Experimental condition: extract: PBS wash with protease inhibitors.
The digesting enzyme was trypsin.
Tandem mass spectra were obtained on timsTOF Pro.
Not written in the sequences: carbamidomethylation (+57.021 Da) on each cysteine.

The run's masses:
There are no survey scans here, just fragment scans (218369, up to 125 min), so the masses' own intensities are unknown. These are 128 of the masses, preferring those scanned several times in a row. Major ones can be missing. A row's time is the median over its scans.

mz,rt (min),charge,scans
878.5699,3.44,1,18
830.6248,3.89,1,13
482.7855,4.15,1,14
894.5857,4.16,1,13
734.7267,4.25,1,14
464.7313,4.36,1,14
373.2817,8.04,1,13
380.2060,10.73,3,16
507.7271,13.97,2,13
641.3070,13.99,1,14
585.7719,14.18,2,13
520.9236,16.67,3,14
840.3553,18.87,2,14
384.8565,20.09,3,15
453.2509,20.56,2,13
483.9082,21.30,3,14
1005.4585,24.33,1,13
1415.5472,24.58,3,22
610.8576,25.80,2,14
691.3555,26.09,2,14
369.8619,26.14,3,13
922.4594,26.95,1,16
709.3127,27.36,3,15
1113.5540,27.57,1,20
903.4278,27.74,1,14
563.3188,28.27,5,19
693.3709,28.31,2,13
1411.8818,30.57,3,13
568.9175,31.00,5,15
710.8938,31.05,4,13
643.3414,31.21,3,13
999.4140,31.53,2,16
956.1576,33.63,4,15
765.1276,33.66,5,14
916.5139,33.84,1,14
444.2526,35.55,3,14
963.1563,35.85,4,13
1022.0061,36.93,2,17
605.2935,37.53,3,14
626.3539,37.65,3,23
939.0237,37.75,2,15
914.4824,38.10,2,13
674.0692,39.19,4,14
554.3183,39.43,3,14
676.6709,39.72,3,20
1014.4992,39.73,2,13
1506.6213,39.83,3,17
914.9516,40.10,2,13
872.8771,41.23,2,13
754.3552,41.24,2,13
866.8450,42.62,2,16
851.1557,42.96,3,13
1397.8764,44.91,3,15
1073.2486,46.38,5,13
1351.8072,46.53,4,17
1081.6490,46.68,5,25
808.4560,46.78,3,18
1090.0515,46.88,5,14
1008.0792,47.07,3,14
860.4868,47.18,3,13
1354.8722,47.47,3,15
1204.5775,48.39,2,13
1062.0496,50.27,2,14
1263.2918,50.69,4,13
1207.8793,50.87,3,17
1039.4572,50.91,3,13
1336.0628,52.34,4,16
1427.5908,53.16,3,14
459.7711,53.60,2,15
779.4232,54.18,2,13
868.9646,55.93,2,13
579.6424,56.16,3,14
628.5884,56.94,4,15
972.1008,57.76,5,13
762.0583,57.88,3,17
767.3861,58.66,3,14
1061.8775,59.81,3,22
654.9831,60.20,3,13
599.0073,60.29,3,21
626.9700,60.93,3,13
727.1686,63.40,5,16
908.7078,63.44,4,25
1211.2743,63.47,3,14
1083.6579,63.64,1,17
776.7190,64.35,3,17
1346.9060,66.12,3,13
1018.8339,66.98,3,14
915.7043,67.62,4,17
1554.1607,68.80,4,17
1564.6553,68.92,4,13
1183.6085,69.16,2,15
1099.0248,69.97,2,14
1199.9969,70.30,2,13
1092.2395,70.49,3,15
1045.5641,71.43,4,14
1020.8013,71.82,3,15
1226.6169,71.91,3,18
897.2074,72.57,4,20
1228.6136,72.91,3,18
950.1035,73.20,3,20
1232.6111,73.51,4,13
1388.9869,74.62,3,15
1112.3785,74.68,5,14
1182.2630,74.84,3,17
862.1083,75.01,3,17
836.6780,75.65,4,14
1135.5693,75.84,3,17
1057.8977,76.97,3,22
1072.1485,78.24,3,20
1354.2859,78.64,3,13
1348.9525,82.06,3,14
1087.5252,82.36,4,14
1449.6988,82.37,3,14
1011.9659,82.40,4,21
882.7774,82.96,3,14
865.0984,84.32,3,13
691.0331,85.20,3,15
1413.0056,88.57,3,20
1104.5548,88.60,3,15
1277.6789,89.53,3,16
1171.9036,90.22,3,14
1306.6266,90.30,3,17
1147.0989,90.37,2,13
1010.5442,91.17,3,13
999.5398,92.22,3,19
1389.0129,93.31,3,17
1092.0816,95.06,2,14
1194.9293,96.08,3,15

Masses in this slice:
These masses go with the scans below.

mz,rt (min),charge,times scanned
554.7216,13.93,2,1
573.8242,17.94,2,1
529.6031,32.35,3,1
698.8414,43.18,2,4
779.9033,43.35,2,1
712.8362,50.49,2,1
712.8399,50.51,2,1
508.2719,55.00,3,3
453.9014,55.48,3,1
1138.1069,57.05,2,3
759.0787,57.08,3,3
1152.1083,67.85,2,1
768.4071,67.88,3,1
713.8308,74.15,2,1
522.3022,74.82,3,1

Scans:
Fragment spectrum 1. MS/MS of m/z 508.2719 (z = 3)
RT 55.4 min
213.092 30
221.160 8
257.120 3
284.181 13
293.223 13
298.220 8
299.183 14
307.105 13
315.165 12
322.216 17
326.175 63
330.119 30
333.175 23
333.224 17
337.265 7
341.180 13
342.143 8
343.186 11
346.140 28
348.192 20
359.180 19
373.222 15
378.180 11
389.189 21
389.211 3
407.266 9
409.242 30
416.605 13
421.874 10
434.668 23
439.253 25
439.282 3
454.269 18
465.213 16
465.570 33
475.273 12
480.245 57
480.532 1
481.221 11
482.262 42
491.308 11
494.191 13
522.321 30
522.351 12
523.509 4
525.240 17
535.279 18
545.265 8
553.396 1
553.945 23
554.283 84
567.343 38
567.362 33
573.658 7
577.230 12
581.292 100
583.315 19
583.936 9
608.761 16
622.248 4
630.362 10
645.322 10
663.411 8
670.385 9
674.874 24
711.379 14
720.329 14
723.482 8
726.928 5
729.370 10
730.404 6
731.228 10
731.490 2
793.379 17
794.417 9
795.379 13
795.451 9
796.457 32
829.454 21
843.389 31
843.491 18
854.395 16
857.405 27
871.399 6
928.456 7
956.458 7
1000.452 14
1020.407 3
Possible sequences: none found

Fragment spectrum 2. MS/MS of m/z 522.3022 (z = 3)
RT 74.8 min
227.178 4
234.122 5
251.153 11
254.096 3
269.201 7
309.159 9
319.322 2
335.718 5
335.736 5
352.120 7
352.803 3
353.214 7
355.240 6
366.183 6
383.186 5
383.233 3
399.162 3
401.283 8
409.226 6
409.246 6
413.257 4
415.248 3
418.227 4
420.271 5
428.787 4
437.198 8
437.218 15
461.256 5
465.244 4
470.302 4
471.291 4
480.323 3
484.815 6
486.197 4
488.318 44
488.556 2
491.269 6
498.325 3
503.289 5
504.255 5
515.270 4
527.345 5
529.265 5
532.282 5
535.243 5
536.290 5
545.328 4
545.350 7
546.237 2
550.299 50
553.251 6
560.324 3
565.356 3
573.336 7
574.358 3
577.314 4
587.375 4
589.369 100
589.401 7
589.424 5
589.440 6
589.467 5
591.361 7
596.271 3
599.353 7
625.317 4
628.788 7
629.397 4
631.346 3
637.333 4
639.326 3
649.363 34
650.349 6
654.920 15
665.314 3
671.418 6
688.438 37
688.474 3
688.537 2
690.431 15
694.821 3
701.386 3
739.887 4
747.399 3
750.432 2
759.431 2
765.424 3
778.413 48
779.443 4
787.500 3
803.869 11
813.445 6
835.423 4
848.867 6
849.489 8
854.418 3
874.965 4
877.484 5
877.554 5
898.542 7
Possible sequences:
  LHDAIVEVVTSLLR, 0.99
Annotation: {"401.283": "y3", "488.318": "y4", "589.369": "y5", "688.438": "y6", "787.500": "y7", "251.153": "b2", "366.183": "b3", "437.218": "b4", "550.299": "b5", "649.363": "b6", "778.413": "b7", "877.484": "b8", "470.302": "y4-H2O", "471.291": "y4-NH3", "671.418": "y6-NH3", "335.718": "y6-H2O++", "898.542": "y8-H2O", "591.361": "y11-H2O++", "532.282": "b5-H2O", "631.346": "b6-H2O", "849.489": "a8", "227.178": "internal LL"}

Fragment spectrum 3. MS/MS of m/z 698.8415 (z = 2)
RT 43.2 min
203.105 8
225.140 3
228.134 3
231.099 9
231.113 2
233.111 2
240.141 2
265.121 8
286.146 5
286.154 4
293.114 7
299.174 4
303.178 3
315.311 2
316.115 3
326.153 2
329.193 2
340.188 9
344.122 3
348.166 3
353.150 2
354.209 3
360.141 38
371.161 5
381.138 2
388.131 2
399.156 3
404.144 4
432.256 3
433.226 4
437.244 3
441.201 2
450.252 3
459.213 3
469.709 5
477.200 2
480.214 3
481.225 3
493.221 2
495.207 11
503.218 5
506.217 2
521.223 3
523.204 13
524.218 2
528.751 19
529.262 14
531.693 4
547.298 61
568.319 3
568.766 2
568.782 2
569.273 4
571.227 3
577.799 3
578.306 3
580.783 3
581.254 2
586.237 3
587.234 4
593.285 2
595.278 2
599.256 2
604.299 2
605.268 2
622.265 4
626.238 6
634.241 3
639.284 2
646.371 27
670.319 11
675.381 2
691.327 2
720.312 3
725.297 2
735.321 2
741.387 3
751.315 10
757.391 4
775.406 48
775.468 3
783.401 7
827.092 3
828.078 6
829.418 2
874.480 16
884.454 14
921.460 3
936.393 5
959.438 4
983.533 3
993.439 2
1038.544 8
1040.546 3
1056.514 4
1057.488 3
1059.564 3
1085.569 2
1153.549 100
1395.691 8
Possible sequences:
  TEEYVEVPFQR, 0.99
Annotation: {"303.178": "y2", "450.252": "y3", "547.298": "y4", "646.371": "y5", "775.406": "y6", "874.480": "y7", "231.099": "b2", "360.141": "b3", "523.204": "b4", "622.265": "b5", "751.315": "b6", "286.154": "y2-NH3", "433.226": "y3-NH3", "757.391": "y6-H2O", "203.105": "a2", "495.207": "a4", "521.223": "internal EEYV"}

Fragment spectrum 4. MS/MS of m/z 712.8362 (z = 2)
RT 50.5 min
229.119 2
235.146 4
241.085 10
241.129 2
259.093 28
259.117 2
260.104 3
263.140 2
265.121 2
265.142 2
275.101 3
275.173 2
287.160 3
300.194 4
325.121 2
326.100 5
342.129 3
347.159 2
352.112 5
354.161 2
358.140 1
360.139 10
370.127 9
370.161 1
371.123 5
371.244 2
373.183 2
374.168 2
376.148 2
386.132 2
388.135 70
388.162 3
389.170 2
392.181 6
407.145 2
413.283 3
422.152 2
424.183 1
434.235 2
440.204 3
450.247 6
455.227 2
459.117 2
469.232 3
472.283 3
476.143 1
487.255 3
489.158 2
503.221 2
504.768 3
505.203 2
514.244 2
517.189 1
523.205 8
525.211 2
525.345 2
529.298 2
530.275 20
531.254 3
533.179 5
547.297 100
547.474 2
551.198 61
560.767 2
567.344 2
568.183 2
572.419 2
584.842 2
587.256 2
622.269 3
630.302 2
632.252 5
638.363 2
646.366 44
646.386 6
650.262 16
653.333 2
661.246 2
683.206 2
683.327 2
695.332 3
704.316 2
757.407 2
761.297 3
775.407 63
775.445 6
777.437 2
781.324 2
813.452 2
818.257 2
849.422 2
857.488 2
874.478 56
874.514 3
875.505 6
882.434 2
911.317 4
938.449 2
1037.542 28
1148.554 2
Relative to scan 3, the neutral mass is about 27.99 Da heavier. Shared peaks include scan 3's y3, y4, y5, y6 and y7. Shifted by that mass: scan 3's b2 to 259.093, b3 to 388.135, b4 to 551.198, b5 to 650.262.
Possible sequences:
  [Formyl]-TEEYVEVPFQR, 0.90
Annotation: {"450.247": "y3", "547.297": "y4", "646.366": "y5", "775.407": "y6", "874.478": "y7", "1037.542": "y8", "259.093": "b2", "388.135": "b3", "551.198": "b4", "650.262": "b5", "530.275": "y4-NH3", "757.407": "y6-H2O", "241.085": "b2-H2O", "370.127": "b3-H2O", "632.252": "b5-H2O", "761.297": "b6-H2O", "360.139": "a3", "523.205": "a4", "622.269": "a5", "704.316": "precursor-NH3++", "229.119": "internal VE", "235.146": "internal YV-CO", "263.140": "internal YV", "374.168": "internal EYV-H2O", "392.181": "internal EYV"}

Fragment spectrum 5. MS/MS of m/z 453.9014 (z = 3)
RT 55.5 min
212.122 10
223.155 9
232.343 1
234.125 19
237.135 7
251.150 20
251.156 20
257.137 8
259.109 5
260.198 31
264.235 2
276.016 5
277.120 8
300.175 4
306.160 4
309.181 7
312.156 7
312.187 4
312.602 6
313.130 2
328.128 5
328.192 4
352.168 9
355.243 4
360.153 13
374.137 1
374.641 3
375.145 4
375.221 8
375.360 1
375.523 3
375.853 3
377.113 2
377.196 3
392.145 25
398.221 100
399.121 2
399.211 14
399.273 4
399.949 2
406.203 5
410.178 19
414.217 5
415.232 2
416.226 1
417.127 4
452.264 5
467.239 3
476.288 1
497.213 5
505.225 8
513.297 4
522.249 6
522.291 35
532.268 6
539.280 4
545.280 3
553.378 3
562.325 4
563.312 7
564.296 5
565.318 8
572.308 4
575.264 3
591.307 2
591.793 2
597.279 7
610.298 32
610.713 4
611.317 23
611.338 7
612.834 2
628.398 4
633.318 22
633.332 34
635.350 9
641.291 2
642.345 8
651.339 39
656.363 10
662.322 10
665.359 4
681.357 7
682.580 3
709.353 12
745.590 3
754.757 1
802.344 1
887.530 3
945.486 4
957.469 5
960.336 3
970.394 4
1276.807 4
Possible sequences:
  LHFPDVEFDIK, 0.99
Annotation: {"260.198": "y2", "375.221": "y3", "522.291": "y4", "651.339": "y5", "251.150": "b2", "398.221": "b3", "610.298": "b5", "709.353": "b6", "633.318": "y5-H2O", "223.155": "a2", "312.156": "internal PDV", "360.153": "internal FPD", "374.137": "internal EFD-H2O", "392.145": "internal EFD", "497.213": "internal HFPD", "505.225": "internal EFDI"}

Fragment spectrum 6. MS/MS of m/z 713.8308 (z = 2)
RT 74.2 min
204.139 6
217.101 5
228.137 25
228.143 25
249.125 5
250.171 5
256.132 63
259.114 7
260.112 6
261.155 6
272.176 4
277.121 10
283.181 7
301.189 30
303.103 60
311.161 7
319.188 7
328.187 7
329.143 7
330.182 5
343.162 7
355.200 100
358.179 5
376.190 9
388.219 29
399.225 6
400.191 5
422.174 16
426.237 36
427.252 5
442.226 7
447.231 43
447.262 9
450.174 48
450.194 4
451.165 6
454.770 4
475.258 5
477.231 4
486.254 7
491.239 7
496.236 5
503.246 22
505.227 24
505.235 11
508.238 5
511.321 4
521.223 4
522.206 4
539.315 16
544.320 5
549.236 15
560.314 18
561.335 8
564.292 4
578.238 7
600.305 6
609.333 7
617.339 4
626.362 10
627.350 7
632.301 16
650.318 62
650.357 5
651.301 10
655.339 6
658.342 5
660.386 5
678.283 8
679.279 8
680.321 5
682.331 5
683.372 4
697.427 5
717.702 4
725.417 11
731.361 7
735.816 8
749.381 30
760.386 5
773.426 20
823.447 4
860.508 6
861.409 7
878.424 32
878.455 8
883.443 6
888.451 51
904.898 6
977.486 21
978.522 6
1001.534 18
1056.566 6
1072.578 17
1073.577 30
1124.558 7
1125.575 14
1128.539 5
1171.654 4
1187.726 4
Possible sequences:
  [Acetyl]-MEFVEVFDSPGK, 0.99
Annotation: {"301.189": "y3", "388.219": "y4", "503.246": "y5", "650.318": "y6", "749.381": "y7", "878.424": "y8", "977.486": "y9", "1124.558": "y10", "303.103": "b2", "450.174": "b3", "549.236": "b4", "678.283": "b5", "632.301": "y6-H2O", "731.361": "y7-H2O", "861.409": "y8-NH3", "422.174": "a3", "328.187": "internal VEV", "475.258": "internal FVEV", "505.227": "internal EFVE"}

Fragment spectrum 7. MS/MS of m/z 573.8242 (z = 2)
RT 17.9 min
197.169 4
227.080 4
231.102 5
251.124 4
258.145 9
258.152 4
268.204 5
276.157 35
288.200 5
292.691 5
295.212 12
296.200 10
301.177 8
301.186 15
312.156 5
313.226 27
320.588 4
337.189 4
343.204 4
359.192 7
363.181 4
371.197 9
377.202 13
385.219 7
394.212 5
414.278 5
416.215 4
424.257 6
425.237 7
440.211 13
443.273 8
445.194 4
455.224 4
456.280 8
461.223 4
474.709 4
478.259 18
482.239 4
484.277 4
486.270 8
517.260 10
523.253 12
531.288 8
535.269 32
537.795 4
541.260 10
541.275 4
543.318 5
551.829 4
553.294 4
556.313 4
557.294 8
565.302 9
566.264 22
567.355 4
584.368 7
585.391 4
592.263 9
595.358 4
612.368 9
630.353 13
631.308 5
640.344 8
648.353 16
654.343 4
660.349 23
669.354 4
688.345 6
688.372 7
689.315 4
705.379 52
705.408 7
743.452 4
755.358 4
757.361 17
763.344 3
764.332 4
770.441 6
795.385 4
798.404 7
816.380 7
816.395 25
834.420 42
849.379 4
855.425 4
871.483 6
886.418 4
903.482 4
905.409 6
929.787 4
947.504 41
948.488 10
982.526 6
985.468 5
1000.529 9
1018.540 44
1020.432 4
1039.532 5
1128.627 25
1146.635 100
Possible sequences:
  KAIEGIGTTEK, 0.99
Annotation: {"276.157": "y2", "377.202": "y3", "478.259": "y4", "535.269": "y5", "648.353": "y6", "705.379": "y7", "834.420": "y8", "947.504": "y9", "1018.540": "y10", "313.226": "b3", "612.368": "b6", "770.441": "b8", "871.483": "b9", "1000.529": "b10", "258.145": "y2-H2O", "359.192": "y3-H2O", "461.223": "y4-NH3", "517.260": "y5-H2O", "630.353": "y6-H2O", "688.345": "y7-NH3", "816.395": "y8-H2O", "295.212": "b3-H2O", "296.200": "b3-NH3", "424.257": "b4-H2O", "425.237": "b4-NH3", "982.526": "b10-H2O", "565.302": "precursor-NH3++", "1146.635": "precursor"}

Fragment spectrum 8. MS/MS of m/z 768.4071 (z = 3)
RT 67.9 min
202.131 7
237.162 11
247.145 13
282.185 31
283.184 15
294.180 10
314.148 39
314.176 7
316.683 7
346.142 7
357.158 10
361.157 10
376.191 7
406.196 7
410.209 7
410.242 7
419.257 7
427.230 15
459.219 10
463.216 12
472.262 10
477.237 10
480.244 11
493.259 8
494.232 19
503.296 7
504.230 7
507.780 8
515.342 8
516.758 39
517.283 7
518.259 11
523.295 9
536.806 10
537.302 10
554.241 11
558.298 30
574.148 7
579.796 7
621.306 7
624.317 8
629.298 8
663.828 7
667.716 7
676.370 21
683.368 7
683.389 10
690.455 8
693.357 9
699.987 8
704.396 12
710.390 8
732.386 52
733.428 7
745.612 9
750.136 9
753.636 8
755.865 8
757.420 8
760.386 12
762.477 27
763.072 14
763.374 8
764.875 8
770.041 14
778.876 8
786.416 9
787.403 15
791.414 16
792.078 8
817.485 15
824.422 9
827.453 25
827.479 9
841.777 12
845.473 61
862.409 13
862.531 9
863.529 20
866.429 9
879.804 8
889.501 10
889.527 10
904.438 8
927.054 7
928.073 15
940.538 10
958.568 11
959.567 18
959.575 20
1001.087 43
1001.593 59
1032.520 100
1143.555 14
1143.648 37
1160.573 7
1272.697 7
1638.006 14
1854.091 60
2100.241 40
Possible sequences:
  [Formyl]-LGKYELLINAQPMQPVADFK, 0.30
Annotation: {"294.180": "y2", "480.244": "y4", "676.370": "y6", "1032.520": "y9", "516.758": "y9++", "1160.573": "y10", "786.416": "y14++", "732.386": "b6", "845.473": "b7", "958.568": "b8", "536.806": "b9++", "1143.648": "b10", "463.216": "y4-NH3", "787.403": "y7-NH3", "1143.555": "y10-NH3", "472.262": "b4-H2O", "827.479": "b7-H2O", "940.538": "b8-H2O", "704.396": "a6", "817.485": "a7", "314.148": "internal NAQ", "357.158": "internal QPM", "406.196": "internal YEL", "427.230": "internal INAQ", "624.317": "internal PMQPVA"}

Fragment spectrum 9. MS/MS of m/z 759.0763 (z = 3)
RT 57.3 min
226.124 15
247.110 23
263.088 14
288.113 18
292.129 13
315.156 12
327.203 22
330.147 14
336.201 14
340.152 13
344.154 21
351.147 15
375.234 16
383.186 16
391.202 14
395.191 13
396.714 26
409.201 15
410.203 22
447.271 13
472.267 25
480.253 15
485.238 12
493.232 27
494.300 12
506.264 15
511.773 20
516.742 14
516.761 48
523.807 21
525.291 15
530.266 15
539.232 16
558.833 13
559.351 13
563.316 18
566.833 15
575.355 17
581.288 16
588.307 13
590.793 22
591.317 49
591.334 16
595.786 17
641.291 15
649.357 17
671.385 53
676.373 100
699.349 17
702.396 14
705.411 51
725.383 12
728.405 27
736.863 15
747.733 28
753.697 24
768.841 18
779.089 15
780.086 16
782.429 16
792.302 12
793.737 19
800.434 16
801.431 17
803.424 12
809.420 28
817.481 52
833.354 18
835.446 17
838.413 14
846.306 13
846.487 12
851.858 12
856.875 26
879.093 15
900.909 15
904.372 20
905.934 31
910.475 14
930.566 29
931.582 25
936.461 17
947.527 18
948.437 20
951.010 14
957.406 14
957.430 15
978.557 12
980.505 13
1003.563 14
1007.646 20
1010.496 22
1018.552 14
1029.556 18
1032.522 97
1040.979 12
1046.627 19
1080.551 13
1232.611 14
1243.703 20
Possible sequences:
  LGKYELLINAQPMQPVADFK, 0.90
Annotation: {"409.201": "y3", "480.253": "y4", "676.373": "y6", "1032.522": "y9", "516.761": "y9++", "591.317": "b5", "817.481": "b7", "930.566": "b8", "1243.703": "b11", "800.434": "b14++", "391.202": "y3-H2O", "980.505": "y17-NH3++", "563.316": "a5"}

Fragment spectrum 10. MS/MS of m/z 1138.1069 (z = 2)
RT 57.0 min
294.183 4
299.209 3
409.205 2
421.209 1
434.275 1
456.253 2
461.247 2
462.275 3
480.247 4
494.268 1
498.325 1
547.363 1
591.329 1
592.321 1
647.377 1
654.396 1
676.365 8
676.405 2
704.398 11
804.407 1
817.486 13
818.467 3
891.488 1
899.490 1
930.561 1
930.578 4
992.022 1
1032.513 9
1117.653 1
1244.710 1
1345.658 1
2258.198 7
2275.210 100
The same neutral mass as scan 9, at another charge and at about the same time. Recurring here: that scan's b7, b8, y3, y4, y6 and y9.
Possible sequences:
  LGKYELLINAQPMQPVADFK, 0.99
Annotation: {"294.183": "y2", "409.205": "y3", "480.247": "y4", "676.365": "y6", "1032.513": "y9", "1345.658": "y12", "299.209": "b3", "462.275": "b4", "704.398": "b6", "817.486": "b7", "930.561": "b8", "434.275": "a4", "676.405": "a6", "2275.210": "precursor", "421.209": "internal KYE"}

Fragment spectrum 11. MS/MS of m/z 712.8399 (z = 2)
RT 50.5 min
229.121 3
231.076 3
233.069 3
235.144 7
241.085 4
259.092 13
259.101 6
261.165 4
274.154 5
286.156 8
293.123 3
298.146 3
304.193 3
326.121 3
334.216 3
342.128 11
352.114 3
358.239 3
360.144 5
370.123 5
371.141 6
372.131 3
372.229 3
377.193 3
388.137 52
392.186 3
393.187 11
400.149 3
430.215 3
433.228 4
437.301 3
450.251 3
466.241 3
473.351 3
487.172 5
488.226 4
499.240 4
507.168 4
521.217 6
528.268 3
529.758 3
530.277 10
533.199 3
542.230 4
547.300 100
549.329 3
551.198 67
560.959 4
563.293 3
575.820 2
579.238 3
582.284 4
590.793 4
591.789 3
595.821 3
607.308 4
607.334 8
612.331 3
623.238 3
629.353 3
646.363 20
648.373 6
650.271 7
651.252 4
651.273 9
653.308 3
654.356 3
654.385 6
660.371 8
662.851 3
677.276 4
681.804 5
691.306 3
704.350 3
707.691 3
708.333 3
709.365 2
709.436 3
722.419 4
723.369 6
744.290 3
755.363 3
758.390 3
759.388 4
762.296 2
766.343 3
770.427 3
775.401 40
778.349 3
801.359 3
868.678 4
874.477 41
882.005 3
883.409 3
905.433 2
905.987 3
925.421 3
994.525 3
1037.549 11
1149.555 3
The same precursor as scan 4 and at about the same time. The peaks in common include scan 4's b4, b5, y3, y4, y5, y6, y7 and y8.
Possible sequences:
  [Formyl]-TEEYVEVPFQR, 0.90
Annotation: {"450.251": "y3", "547.300": "y4", "646.363": "y5", "775.401": "y6", "874.477": "y7", "1037.549": "y8", "259.092": "b2", "388.137": "b3", "551.198": "b4", "650.271": "b5", "286.156": "y2-NH3", "433.228": "y3-NH3", "530.277": "y4-NH3", "629.353": "y5-NH3", "758.390": "y6-NH3", "1149.555": "y9-NH3", "241.085": "b2-H2O", "370.123": "b3-H2O", "360.144": "a3"}

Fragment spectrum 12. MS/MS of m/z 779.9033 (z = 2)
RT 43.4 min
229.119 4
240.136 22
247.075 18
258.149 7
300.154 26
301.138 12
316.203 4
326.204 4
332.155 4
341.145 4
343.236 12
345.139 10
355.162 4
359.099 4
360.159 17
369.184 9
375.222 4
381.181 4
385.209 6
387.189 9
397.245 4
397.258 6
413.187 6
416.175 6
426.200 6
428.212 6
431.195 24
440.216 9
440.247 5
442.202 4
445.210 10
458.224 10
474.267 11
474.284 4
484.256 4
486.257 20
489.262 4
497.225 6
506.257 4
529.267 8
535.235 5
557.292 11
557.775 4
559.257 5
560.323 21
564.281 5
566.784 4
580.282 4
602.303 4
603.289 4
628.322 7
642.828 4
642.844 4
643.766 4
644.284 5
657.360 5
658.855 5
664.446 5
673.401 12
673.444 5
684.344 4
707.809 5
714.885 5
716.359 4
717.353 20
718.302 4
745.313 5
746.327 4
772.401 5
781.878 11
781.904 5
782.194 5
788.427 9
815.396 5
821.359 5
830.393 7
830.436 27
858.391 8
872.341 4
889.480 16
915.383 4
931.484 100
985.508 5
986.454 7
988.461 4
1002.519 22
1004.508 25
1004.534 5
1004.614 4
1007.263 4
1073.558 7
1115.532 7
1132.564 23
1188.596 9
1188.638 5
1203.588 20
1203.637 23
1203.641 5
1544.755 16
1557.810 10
Possible sequences:
  VSALDAATLDQVEAR, 0.99
Annotation: {"474.267": "y4", "717.353": "y6", "830.436": "y7", "931.484": "y8", "1002.519": "y9", "1073.558": "y10", "486.257": "b5", "557.292": "b6", "642.828": "y12-NH3++", "240.136": "b3-H2O", "300.154": "internal ALD", "387.189": "internal SALD", "428.212": "internal QVEA", "458.224": "internal TLDQ"}

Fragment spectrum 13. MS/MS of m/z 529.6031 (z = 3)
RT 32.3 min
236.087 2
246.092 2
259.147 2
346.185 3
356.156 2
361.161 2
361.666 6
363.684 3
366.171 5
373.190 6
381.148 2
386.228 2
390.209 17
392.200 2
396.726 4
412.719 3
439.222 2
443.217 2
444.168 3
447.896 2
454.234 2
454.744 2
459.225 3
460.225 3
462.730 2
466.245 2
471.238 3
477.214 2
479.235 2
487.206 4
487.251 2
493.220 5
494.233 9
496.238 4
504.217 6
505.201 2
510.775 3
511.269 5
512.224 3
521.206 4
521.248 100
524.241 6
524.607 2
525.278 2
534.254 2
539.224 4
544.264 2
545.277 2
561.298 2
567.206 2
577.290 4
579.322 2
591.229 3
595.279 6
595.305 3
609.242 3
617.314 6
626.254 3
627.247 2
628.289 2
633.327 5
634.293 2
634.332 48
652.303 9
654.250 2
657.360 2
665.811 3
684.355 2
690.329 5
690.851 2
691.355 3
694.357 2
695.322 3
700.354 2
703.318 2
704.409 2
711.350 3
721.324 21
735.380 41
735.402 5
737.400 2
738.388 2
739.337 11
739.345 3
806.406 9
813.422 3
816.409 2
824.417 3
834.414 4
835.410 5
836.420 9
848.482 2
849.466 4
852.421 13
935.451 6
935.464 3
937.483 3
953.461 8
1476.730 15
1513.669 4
Possible sequences:
  LDHQTGSLTIMNTR, 0.99
Annotation: {"390.209": "y3", "521.248": "y4", "634.332": "y5", "735.380": "y6", "366.171": "b3", "494.233": "b4", "595.279": "b5", "652.303": "b6", "739.337": "b7", "852.421": "b8", "953.461": "b9", "373.190": "y3-NH3", "504.217": "y4-NH3", "617.314": "y5-NH3", "477.214": "b4-NH3", "634.293": "b6-H2O", "721.324": "b7-H2O", "361.161": "b7-H2O++", "834.414": "b8-H2O", "935.464": "b9-H2O", "381.148": "internal DHQ"}

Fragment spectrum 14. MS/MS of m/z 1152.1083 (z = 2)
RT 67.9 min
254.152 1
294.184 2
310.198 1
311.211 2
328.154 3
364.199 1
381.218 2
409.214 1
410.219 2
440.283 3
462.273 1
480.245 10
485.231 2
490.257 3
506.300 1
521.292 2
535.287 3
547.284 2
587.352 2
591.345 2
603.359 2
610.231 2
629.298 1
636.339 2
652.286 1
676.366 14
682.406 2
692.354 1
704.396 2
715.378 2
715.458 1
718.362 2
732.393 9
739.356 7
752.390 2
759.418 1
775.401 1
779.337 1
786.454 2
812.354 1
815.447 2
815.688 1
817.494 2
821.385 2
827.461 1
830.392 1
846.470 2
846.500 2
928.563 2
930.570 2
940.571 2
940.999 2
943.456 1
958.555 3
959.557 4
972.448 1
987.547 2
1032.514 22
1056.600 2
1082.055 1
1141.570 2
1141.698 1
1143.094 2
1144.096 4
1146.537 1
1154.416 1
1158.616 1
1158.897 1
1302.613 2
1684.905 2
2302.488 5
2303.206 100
Possible sequences:
  [Formyl]-LGKYELLINAQPMQPVADFK, 0.25
  LGK[Formyl]YELLINAQPMQPVADFK, 0.10
Too few site-determining ions to place the modification firmly.
Annotation (first sequence): {"294.184": "y2", "409.214": "y3", "480.245": "y4", "676.366": "y6", "1032.514": "y9", "1684.905": "y15", "490.257": "b4", "732.393": "b6", "958.555": "b8", "715.378": "b6-NH3", "827.461": "b7-H2O", "462.273": "a4", "704.396": "a6", "930.570": "a8", "1143.094": "precursor-H2O++", "2303.206": "precursor"}

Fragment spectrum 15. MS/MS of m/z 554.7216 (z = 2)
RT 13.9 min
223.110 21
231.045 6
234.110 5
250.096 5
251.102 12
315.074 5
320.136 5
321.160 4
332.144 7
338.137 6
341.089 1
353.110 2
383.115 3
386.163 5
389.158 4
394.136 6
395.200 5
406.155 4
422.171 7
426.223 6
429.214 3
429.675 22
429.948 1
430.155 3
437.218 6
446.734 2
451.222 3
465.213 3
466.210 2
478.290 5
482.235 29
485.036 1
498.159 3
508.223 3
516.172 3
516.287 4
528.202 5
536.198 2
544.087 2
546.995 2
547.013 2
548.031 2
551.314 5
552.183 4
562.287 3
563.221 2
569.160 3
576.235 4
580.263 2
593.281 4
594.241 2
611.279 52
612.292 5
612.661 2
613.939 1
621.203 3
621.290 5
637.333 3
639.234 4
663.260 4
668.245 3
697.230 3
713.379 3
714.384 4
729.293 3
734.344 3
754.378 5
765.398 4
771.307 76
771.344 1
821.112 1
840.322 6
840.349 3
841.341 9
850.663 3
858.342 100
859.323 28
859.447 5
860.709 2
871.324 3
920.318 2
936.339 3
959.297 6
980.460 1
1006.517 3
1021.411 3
Possible sequences:
  SYSCDTGYR, 0.99
Annotation: {"395.200": "y3", "611.279": "y5", "771.307": "y6", "386.163": "y6++", "858.342": "y7", "429.675": "y7++", "1021.411": "y8", "251.102": "b2", "338.137": "b3", "498.159": "b4", "321.160": "y2-NH3", "594.241": "y5-NH3", "840.322": "y7-H2O", "223.110": "a2"}

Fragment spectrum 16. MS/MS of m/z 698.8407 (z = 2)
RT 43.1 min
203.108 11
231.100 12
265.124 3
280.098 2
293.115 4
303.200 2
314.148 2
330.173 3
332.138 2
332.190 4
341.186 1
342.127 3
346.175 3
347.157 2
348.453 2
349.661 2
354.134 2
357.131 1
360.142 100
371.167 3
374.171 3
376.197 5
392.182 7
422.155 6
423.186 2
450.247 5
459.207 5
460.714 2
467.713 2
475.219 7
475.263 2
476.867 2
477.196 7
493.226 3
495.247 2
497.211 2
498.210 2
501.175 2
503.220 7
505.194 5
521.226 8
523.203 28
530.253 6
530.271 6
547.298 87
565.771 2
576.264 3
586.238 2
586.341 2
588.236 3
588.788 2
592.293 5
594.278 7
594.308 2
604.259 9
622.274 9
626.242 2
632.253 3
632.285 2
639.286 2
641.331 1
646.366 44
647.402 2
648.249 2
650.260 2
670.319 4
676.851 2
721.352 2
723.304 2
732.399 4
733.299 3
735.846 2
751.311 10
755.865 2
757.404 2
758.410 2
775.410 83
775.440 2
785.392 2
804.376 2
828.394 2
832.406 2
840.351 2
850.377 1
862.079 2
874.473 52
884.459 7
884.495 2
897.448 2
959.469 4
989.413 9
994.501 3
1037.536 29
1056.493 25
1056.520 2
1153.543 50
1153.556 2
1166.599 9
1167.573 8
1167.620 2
The same precursor as scan 3 and at about the same time. Shared peaks include that scan's b4, b5, b6, y3, y4, y5, y6 and y7.
Possible sequences:
  TEEYVEVPFQR, 0.99
Annotation: {"450.247": "y3", "547.298": "y4", "646.366": "y5", "775.410": "y6", "874.473": "y7", "1037.536": "y8", "1166.599": "y9", "231.100": "b2", "360.142": "b3", "523.203": "b4", "622.274": "b5", "751.311": "b6", "850.377": "b7", "530.271": "y4-NH3", "757.404": "y6-H2O", "342.127": "b3-H2O", "505.194": "b4-H2O", "604.259": "b5-H2O", "733.299": "b6-H2O", "594.278": "a5", "293.115": "internal EY", "374.171": "internal EYV-H2O", "392.182": "internal EYV", "422.155": "internal EEY", "521.226": "internal EEYV"}

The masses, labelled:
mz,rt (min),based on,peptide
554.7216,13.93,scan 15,SYSCDTGYR
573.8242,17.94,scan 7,KAIEGIGTTEK
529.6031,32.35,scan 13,LDHQTGSLTIMNTR
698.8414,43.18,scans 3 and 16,TEEYVEVPFQR
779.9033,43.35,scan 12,VSALDAATLDQVEAR
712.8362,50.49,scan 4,[Formyl]-TEEYVEVPFQR
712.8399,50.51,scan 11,[Formyl]-TEEYVEVPFQR
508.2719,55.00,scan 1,not assigned
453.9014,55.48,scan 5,LHFPDVEFDIK
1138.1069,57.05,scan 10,LGKYELLINAQPMQPVADFK
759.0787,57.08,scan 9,LGKYELLINAQPMQPVADFK
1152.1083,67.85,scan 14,[Formyl]-LGKYELLINAQPMQPVADFK (only a guess)
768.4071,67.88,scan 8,[Formyl]-LGKYELLINAQPMQPVADFK (only a guess)
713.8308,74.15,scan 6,[Acetyl]-MEFVEVFDSPGK
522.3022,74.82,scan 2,LHDAIVEVVTSLLR